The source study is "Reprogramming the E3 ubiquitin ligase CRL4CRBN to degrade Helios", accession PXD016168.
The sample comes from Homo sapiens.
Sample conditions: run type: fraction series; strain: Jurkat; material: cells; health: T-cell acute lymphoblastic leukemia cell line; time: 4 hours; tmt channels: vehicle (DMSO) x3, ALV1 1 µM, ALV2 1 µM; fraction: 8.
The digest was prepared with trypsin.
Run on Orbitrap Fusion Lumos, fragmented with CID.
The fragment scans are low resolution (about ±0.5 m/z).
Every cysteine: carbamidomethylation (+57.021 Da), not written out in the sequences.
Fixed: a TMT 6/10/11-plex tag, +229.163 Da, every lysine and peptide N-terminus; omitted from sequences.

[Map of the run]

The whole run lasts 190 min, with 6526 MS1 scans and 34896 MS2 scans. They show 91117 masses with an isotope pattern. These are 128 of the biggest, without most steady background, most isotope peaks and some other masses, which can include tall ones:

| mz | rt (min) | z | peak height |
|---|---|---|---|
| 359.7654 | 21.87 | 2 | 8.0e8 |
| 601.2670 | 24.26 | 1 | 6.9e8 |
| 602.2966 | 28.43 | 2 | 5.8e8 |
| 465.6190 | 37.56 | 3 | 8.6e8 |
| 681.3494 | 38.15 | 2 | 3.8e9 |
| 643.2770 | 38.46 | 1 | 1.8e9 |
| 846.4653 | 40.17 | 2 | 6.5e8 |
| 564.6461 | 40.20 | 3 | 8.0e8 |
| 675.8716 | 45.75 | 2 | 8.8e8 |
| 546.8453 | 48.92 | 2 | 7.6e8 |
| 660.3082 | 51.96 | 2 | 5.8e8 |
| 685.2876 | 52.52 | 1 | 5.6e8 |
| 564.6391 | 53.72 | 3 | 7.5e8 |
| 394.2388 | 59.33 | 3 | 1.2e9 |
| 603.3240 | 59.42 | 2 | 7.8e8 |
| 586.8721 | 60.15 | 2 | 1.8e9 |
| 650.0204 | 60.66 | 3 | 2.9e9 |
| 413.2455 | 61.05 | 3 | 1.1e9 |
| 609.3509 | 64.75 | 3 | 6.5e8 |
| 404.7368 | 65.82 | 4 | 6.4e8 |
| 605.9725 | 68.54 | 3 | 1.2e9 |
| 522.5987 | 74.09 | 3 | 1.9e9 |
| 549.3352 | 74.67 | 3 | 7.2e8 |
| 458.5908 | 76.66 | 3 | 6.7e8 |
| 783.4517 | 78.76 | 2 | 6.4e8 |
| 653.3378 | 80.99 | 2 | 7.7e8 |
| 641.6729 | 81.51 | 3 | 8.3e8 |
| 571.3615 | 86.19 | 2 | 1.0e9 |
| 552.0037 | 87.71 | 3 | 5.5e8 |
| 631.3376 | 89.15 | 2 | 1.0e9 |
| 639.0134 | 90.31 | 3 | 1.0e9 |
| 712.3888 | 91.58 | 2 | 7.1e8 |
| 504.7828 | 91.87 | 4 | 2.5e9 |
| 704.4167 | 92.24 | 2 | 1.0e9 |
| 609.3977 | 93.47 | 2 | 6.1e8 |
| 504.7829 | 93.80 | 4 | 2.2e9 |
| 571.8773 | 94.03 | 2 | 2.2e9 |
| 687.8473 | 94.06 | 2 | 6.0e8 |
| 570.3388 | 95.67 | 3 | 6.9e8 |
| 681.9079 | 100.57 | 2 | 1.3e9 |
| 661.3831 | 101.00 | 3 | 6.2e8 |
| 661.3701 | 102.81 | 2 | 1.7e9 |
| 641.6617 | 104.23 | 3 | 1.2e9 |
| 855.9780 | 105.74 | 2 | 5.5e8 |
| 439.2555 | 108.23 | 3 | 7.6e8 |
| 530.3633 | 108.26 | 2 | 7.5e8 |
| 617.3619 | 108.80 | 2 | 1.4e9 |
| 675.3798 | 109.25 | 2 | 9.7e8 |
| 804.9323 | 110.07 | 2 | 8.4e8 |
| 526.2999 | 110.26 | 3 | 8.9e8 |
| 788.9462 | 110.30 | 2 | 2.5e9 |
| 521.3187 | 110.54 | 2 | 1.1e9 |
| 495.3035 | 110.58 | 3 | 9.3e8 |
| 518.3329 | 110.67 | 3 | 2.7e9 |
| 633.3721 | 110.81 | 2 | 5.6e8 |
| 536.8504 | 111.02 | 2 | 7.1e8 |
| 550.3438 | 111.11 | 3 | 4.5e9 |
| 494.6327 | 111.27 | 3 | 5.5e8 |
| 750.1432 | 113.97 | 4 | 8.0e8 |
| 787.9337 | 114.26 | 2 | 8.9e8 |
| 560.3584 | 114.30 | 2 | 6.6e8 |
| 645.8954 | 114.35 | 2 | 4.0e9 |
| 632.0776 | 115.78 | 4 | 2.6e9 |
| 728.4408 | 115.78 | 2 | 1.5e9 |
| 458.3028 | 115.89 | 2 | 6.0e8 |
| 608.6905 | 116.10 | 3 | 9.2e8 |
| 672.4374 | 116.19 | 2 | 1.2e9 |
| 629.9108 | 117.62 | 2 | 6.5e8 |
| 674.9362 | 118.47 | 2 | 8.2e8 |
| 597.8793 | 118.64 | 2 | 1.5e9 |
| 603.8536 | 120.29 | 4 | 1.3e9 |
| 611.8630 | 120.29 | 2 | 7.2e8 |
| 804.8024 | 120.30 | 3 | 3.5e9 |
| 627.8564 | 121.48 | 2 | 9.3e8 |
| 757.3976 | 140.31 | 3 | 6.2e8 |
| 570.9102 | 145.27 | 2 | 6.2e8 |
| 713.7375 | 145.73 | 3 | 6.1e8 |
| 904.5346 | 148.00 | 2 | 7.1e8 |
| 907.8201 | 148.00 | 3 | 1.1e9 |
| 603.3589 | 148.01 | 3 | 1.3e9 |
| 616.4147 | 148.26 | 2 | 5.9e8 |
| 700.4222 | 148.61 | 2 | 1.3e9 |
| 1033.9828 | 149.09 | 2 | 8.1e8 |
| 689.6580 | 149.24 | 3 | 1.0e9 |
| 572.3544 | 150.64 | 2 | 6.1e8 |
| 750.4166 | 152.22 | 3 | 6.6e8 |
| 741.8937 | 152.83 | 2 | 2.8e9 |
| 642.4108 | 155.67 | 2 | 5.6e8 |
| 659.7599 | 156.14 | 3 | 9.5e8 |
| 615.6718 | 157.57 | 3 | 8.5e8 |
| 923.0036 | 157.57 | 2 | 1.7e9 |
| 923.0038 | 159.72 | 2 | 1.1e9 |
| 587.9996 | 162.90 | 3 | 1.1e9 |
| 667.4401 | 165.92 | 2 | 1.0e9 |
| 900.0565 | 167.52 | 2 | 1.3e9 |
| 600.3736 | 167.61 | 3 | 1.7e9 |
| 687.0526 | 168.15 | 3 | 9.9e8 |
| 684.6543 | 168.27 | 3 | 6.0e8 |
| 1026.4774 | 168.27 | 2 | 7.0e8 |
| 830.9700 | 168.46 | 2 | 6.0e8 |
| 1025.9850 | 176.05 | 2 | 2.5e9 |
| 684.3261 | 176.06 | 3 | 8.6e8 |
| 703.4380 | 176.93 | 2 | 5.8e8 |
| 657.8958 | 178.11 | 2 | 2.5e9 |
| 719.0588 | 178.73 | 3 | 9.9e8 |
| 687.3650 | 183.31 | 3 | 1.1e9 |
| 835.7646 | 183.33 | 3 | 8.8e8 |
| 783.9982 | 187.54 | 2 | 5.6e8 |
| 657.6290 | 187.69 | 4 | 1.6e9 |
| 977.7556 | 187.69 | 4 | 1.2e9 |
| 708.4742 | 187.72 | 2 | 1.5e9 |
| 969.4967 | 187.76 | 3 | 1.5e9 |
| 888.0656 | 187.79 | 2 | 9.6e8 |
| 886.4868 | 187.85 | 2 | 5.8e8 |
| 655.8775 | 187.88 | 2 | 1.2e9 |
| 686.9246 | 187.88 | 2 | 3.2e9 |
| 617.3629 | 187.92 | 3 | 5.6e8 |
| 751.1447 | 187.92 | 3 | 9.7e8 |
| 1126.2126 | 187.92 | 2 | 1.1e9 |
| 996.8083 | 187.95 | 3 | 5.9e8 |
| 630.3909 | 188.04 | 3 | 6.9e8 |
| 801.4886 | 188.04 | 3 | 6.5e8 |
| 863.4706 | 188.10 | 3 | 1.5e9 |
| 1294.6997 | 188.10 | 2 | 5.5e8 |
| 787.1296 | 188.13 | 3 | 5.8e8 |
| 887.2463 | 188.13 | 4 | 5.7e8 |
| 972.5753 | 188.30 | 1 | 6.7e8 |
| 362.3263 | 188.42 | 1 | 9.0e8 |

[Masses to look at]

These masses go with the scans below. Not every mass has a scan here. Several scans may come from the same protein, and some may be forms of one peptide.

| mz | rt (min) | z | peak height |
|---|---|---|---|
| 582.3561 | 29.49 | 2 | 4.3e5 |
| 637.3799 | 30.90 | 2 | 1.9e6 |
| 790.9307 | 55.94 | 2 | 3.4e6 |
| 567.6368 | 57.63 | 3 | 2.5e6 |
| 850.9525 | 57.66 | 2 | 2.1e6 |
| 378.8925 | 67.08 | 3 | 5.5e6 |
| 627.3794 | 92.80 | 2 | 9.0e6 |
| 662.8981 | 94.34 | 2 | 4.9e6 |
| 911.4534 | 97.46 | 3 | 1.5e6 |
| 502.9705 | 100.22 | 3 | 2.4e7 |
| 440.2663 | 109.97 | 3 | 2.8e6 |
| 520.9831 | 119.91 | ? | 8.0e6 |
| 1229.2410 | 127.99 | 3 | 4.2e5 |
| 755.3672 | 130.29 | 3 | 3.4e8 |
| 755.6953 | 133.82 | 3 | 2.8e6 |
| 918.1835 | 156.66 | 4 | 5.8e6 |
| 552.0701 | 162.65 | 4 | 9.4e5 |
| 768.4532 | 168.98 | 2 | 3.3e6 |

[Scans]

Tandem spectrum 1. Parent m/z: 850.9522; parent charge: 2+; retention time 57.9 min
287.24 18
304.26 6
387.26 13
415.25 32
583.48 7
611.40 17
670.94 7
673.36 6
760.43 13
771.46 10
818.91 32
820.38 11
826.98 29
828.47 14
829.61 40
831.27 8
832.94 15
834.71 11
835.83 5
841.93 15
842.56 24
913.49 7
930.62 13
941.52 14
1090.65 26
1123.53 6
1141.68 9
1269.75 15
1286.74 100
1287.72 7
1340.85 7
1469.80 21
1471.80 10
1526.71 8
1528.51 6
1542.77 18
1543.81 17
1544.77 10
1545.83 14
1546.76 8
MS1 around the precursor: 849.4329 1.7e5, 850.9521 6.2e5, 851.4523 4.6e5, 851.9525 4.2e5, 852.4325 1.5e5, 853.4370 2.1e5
Interpretation: GQPVCGLSLQAEGR
P(correct): 0.99
Marked peaks: 287.24 (b1) | 387.26 (a2) | 415.25 (b2) | 583.48 (a4) | 611.40 (b4) | 673.36 (y6) | 760.43 (y7) | 771.46 (b5) | 828.47 (b6) | 841.93 (precursor-H2O++) | 930.62 (y9) | 941.52 (b7) | 1090.65 (y10) | 1123.53 (b9-H2O) | 1141.68 (b9) | 1269.75 (b10) | 1286.74 (y12) | 1287.72 (y12 isotope) | 1340.85 (b11) | 1469.80 (b12) | 1526.71 (b13)

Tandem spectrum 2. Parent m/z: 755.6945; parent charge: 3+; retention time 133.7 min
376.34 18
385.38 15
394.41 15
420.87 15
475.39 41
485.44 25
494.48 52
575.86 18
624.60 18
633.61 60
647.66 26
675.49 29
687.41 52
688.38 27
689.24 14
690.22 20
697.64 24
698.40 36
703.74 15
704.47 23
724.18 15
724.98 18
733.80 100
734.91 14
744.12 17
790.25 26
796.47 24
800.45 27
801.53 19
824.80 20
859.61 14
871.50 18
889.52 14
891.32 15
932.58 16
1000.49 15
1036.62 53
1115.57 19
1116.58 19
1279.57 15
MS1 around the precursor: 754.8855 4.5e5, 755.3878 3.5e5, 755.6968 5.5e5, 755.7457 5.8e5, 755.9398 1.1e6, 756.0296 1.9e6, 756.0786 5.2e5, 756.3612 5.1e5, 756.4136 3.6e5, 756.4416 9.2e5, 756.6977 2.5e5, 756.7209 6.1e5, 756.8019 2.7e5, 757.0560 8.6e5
Interpretation: AFTHTAQ[Deamidated]YDEAISDYFR
P(correct): 0.75
Next best: something unlisted, 0.25
Marked peaks: 394.41 (b5++) | 485.44 (y3 or b7-H2O++) | 494.48 (b7++) | 575.86 (b8++) | 624.60 (b9-H2O++) | 633.61 (b9++) | 687.41 (y5) | 688.38 (y5 isotope) | 704.47 (y11++) | 733.80 (b11++) | 790.25 (b12++ or y13++) | 800.45 (y6) | 871.50 (y7) | 891.32 (b14++) | 1000.49 (y8) | 1115.57 (y9)

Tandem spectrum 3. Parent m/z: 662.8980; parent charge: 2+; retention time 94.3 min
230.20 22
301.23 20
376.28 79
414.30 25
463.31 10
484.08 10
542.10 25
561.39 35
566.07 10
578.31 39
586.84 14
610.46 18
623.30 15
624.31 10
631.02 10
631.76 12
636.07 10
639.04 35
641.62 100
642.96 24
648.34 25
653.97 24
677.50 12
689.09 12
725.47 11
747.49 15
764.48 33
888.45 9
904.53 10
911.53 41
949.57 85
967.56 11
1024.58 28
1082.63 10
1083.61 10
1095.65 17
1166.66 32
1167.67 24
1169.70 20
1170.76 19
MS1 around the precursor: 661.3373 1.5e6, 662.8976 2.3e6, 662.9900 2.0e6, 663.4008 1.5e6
Interpretation: ALFSVSDK
P(correct): 0.99
Marked peaks: 301.23 (b1) | 376.28 (y1) | 414.30 (b2) | 561.39 (b3) | 578.31 (y3) | 648.34 (b4) | 653.97 (precursor-H2O++) | 677.50 (y4) | 747.49 (b5) | 764.48 (y5) | 911.53 (y6) | 949.57 (b7) | 1024.58 (y7)

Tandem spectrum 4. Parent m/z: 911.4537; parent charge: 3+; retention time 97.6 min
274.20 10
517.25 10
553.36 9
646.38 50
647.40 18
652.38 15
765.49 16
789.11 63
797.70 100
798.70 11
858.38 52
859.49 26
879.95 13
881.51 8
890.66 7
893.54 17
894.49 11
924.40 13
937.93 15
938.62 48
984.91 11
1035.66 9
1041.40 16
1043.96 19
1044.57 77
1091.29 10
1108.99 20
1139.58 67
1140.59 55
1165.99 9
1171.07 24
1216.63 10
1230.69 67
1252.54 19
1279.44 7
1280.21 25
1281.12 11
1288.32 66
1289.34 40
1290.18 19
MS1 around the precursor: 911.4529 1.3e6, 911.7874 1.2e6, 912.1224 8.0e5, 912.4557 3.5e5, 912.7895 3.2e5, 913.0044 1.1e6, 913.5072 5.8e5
Interpretation: YCVLQMDQSYKPDENEVR
P(correct): 0.99
Marked peaks: 274.20 (y2) | 517.25 (y4) | 553.36 (b2) | 646.38 (y5) | 647.40 (y5 isotope) | 652.38 (b3) | 765.49 (b4) | 797.70 (y11++) | 858.38 (y7) | 859.49 (y7 isotope) | 893.54 (b5) | 894.49 (b5 isotope) | 937.93 (b11++) | 984.91 (y14++) | 1041.40 (y15++) | 1043.96 (b13++) | 1108.99 (b14++) | 1139.58 (b7) | 1140.59 (b7 isotope) | 1165.99 (b15++) | 1279.44 (b17++)

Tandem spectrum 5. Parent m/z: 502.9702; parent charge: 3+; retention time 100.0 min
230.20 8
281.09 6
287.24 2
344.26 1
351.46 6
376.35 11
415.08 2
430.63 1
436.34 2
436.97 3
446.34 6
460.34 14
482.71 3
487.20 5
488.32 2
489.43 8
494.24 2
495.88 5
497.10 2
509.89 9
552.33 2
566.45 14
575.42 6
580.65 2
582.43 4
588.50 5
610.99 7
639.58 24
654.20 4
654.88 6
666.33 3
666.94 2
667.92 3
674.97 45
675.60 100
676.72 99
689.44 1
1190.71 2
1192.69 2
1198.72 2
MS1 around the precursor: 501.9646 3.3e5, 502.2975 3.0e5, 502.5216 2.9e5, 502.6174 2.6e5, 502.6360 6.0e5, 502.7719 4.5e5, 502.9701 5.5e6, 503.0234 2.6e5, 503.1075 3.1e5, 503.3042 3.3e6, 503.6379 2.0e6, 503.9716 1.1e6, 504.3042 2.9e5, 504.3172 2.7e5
Interpretation: IADFQDVLK
P(correct): 0.95
Marked peaks: 376.35 (y1) | 460.34 (b6++) | 489.43 (y2) | 509.89 (b7++) | 566.45 (b8++) | 588.50 (y3)

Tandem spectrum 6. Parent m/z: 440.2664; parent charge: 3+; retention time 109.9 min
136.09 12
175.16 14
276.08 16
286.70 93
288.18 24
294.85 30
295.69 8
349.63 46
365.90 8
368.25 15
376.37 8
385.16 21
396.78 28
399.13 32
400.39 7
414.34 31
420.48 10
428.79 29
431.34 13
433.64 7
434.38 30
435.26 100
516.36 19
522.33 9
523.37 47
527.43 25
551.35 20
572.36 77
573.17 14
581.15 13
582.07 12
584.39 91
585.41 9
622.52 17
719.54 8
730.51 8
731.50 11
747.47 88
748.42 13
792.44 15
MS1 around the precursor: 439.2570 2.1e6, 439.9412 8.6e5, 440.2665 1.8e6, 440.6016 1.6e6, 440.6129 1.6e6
Interpretation: LALGYHFLR
P(correct): 0.99
Marked peaks: 136.09 (Y immonium) | 175.16 (y1) | 286.70 (y4++) | 288.18 (y2) | 368.25 (y5++) | 396.78 (y6++) | 414.34 (b2) | 435.26 (y3) | 516.36 (b7++) | 527.43 (b3) | 572.36 (y4) | 573.17 (y4 isotope) | 584.39 (b4) | 585.41 (b4 isotope) | 747.47 (b5) | 748.42 (b5 isotope) | 792.44 (y6)

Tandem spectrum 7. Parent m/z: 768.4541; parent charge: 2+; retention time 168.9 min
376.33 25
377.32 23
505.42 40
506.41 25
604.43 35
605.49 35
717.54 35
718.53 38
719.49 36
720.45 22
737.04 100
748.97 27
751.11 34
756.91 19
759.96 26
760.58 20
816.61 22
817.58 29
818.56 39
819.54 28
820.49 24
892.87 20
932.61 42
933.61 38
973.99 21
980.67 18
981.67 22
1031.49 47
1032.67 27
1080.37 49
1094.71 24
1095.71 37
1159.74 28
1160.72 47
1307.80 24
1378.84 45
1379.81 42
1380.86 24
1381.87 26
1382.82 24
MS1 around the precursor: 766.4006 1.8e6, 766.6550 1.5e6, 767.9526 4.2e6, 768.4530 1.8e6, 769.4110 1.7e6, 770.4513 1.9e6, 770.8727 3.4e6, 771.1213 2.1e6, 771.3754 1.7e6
Interpretation: no peptide assigned

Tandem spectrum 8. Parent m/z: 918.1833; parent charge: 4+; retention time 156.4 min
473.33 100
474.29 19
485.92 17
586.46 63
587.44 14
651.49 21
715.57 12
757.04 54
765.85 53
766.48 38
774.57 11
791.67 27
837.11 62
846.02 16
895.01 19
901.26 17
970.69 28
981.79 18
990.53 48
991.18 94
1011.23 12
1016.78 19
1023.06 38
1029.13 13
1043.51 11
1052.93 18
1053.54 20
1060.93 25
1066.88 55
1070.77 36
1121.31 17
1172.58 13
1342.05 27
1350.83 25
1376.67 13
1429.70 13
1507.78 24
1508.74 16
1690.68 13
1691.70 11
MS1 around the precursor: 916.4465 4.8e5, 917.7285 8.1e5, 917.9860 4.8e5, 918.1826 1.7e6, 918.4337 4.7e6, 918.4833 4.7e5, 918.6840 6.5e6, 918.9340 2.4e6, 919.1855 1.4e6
Interpretation: VPDDEEEEEQTCPSTFSEEMTPTSVIPK
P(correct): 0.90
Marked peaks: 473.33 (y2) | 474.29 (y2 isotope) | 485.92 (y7++) | 586.46 (y3) | 587.44 (y3 isotope) | 651.49 (b9++) | 715.57 (b10++) | 765.85 (b11++) | 774.57 (y12++) | 846.02 (b12++) | 970.69 (y7) | 981.79 (y16-H2O++) | 990.53 (y16++) | 1043.51 (b7) | 1052.93 (b16-H2O++) | 1070.77 (y17++) | 1121.31 (y18++) | 1172.58 (b8) | 1350.83 (b21++) | 1429.70 (b10) | 1507.78 (y24++) | 1690.68 (b12) | 1691.70 (b12 isotope)

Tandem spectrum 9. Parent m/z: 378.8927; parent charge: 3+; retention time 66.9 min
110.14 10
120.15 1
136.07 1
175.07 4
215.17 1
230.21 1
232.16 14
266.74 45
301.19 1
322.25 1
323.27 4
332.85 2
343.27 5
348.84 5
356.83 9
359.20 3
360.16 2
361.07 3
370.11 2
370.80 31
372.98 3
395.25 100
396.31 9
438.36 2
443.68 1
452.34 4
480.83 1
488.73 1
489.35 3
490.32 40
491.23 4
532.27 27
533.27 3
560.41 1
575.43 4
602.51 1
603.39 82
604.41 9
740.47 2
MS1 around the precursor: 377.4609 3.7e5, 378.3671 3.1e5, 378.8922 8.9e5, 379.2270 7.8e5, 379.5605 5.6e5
Interpretation: LFLHYGR
P(correct): 0.99
Marked peaks: 110.14 (H immonium) | 175.07 (y1) | 232.16 (y2) | 266.74 (y4++) | 323.27 (y5++) | 343.27 (b1) | 370.80 (b4++) | 372.98 (precursor-H2O+++) | 395.25 (y3) | 396.31 (y3 isotope) | 452.34 (b5++) | 490.32 (b2) | 491.23 (b2 isotope) | 532.27 (y4) | 533.27 (y4 isotope) | 575.43 (a3) | 603.39 (b3) | 604.41 (b3 isotope) | 740.47 (b4)

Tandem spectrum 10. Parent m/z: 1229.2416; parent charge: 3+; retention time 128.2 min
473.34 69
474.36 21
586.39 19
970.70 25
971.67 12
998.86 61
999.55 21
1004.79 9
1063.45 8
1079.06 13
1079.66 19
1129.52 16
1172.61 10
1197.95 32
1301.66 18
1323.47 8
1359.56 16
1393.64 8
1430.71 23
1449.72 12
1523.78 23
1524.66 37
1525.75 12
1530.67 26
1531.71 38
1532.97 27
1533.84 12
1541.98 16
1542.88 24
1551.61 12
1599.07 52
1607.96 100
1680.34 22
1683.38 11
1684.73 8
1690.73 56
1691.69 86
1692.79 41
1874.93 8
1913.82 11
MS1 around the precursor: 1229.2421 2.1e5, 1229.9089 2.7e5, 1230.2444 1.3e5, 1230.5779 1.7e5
Compared with scan 8, this peptide measures about 16.00 Da heavier. Recurring here: scan 8's b8, b12, y2, y3 and y7. Shifted by that mass, divided by the ion's charge: that scan's y16++ to 998.86, y18++ to 1129.52.
Interpretation: VPDDEEEEEQTCPSTFSEEM[Oxidation]TPTSVIPK
P(correct): 0.90
Marked peaks: 473.34 (y2) | 474.36 (y2 isotope) | 586.39 (y3) | 970.70 (y7) | 971.67 (y7 isotope) | 998.86 (y16++) | 1129.52 (y18++) | 1172.61 (b8) | 1301.66 (b9) | 1530.67 (b11) | 1690.73 (b12) | 1874.93 (b14)

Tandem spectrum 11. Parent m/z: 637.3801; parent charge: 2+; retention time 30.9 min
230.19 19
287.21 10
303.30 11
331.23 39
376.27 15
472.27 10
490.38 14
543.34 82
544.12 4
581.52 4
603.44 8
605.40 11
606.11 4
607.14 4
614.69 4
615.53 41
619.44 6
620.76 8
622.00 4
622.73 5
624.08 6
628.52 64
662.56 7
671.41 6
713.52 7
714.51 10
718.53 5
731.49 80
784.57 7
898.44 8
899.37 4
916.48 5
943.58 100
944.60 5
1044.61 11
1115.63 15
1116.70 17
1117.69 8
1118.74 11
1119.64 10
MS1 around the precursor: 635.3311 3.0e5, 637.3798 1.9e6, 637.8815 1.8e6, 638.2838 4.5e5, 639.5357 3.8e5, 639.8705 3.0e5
Interpretation: TPDQLNK
P(correct): 0.99
Marked peaks: 303.30 (a1) | 331.23 (b1) | 376.27 (y1) | 472.27 (y6++ or y2-H2O) | 490.38 (y2) | 543.34 (b3) | 603.44 (y3) | 628.52 (precursor-H2O++) | 671.41 (b4) | 713.52 (y4-H2O) | 714.51 (y4-NH3) | 731.49 (y4) | 784.57 (b5) | 898.44 (b6) | 899.37 (b6 isotope) | 943.58 (y6) | 944.60 (y6 isotope)

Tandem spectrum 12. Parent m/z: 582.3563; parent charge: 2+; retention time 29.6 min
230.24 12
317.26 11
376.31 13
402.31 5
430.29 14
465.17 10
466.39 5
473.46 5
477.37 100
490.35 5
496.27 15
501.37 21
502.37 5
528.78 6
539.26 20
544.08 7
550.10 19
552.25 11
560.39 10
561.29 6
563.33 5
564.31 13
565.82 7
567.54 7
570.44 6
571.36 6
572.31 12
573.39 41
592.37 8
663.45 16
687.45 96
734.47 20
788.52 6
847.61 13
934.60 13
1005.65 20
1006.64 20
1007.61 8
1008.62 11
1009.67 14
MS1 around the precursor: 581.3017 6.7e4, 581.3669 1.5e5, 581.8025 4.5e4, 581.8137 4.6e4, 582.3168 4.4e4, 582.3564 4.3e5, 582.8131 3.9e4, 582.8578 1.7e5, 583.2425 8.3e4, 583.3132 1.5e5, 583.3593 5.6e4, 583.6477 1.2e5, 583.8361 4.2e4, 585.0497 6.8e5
Interpretation: SLAADTK
P(correct): 0.99
Marked peaks: 317.26 (b1) | 376.31 (y1) | 402.31 (a2) | 430.29 (b2) | 473.46 (a3) | 477.37 (y2) | 501.37 (b3) | 502.37 (b3 isotope) | 572.31 (b4) | 573.39 (precursor-H2O++) | 592.37 (y3) | 663.45 (y4) | 687.45 (b5) | 734.47 (y5) | 788.52 (b6) | 847.61 (y6)

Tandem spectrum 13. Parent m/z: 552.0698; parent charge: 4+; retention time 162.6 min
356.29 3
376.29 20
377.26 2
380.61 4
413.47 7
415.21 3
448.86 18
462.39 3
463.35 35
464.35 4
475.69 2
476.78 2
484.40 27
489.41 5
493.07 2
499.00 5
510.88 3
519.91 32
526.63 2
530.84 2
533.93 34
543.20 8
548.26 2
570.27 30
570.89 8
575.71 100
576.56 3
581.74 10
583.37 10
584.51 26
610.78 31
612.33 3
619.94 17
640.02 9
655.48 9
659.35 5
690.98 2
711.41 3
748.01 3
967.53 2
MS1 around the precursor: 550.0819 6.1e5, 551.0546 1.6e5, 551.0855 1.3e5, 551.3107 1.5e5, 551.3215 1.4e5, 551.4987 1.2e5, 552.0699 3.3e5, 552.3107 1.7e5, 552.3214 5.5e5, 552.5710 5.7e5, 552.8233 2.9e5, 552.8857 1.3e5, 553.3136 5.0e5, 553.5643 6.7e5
Interpretation: unidentified

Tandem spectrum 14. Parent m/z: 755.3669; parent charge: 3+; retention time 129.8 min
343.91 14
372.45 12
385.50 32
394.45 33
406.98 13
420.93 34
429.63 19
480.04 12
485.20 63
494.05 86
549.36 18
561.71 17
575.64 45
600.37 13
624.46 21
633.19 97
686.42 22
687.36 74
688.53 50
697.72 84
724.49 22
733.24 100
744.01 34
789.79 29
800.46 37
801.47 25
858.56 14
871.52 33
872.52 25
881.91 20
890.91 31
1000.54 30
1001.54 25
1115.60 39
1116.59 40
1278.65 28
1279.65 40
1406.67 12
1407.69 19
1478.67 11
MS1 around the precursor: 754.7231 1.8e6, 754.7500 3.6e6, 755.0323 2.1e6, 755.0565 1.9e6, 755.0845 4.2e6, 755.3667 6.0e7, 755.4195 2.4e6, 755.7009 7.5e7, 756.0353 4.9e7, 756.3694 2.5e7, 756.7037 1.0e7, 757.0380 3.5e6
Interpretation: AFTHTAQYDEAISDYFR
P(correct): 0.99
Marked peaks: 343.91 (b4++) | 394.45 (b5++) | 429.63 (b6++) | 485.20 (y3) | 494.05 (b7++) | 549.36 (b3) | 575.64 (b8++) | 600.37 (y4) | 633.19 (b9++) | 686.42 (b4) | 687.36 (y5) | 697.72 (b10++) | 733.24 (b11++) | 789.79 (b12++ or y13++) | 800.46 (y6) | 801.47 (y6 isotope) | 858.56 (b6 or y14++) | 871.52 (y7) | 881.91 (b14-H2O++ or b14-NH3++) | 890.91 (b14++) | 1000.54 (y8) | 1115.60 (y9) | 1278.65 (y10) | 1406.67 (y11)

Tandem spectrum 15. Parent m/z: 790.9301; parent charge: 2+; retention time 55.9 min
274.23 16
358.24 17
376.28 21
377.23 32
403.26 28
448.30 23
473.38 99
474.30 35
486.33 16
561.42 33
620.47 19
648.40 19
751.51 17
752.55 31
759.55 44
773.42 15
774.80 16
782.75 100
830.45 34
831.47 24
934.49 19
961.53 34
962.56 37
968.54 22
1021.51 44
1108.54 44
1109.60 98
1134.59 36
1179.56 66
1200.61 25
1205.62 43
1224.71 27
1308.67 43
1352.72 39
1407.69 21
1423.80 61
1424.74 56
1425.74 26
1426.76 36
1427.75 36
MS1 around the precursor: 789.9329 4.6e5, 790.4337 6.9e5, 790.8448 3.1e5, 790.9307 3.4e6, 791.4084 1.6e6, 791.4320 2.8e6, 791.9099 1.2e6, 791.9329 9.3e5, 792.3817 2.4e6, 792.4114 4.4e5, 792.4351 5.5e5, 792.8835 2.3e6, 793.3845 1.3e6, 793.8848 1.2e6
Interpretation: QQQSEMFPK
P(correct): 0.99
Marked peaks: 358.24 (b1) | 376.28 (y1) | 473.38 (y2) | 474.30 (y2 isotope) | 486.33 (b2) | 620.47 (y3) | 751.51 (y4) | 830.45 (b5) | 831.47 (b5 isotope) | 961.53 (b6) | 1108.54 (b7) | 1205.62 (b8)

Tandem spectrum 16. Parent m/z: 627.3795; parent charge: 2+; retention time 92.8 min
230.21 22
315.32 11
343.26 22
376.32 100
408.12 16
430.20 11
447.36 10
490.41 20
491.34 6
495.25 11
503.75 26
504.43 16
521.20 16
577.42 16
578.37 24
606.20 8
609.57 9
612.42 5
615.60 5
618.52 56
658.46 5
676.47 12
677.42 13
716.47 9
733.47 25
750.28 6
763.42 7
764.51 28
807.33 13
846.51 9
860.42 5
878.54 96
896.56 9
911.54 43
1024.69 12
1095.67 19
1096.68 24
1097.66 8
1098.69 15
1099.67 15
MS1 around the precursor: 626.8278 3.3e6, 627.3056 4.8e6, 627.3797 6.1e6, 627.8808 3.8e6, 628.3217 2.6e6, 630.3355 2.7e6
Relative to scan 3, this peptide measures about 71.04 Da lighter. Shared peaks include scan 3's y1, y3, y4, y5 and y6. Shifted by that mass: that scan's b2 to 343.26 (b1 here), b3 to 490.41 (b2 here), b4 to 577.42 (b3 here), b5 to 676.47 (b4 here), b7 to 878.54 (b6 here).
Interpretation: LFSVSDK
P(correct): 0.99
Marked peaks: 315.32 (a1) | 343.26 (b1) | 376.32 (y1) | 447.36 (y6-H2O++) | 490.41 (b2) | 491.34 (y2) | 577.42 (b3) | 578.37 (y3) | 618.52 (precursor-H2O++) | 658.46 (b4-H2O) | 676.47 (b4) | 677.42 (y4) | 763.42 (b5) | 764.51 (y5) | 860.42 (b6-H2O) | 878.54 (b6) | 911.54 (y6)

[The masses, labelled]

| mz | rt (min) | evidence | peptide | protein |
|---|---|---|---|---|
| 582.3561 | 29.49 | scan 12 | SLAADTK | MAGED2 |
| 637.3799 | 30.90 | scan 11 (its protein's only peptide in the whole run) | TPDQLNK | THAP12 (rests on one peptide) |
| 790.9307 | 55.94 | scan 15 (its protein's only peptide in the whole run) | QQQSEMFPK | ZNF217 (rests on one peptide) |
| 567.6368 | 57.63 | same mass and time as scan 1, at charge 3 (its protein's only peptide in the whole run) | GQPVCGLSLQAEGR | PPOX (rests on one peptide) |
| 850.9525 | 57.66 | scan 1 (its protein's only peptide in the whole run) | GQPVCGLSLQAEGR | PPOX (rests on one peptide) |
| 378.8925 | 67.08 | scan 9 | LFLHYGR | RASA3 |
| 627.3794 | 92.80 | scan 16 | LFSVSDK | ATIC |
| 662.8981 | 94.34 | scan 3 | ALFSVSDK | ATIC |
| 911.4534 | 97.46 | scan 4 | YCVLQMDQSYKPDENEVR | ATIC |
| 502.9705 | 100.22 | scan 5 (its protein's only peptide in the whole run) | IADFQDVLK | TBC1D13 (rests on one peptide) |
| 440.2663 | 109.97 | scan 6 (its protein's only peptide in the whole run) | LALGYHFLR | UVSSA (rests on one peptide) |
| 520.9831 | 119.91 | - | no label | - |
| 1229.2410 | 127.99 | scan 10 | VPDDEEEEEQTCPSTFSEEM[Oxidation]TPTSVIPK | PHACTR4 |
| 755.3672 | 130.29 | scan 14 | AFTHTAQYDEAISDYFR | ATIC |
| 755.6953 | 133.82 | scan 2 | AFTHTAQ[Deamidated]YDEAISDYFR (uncertain) | ATIC, if the peptide is right |
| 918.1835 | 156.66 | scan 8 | VPDDEEEEEQTCPSTFSEEMTPTSVIPK | PHACTR4 |
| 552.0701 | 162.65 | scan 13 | no label | - |
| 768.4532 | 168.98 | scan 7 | no label | - |

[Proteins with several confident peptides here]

- Scans 3, 4, 14 and 16: 4 peptides of Bifunctional purine biosynthesis protein ATIC (ATIC, P31939). These scans cover residues 7-14, 178-194 and 362-379 of its 592 residues. Scan 2 may belong here too.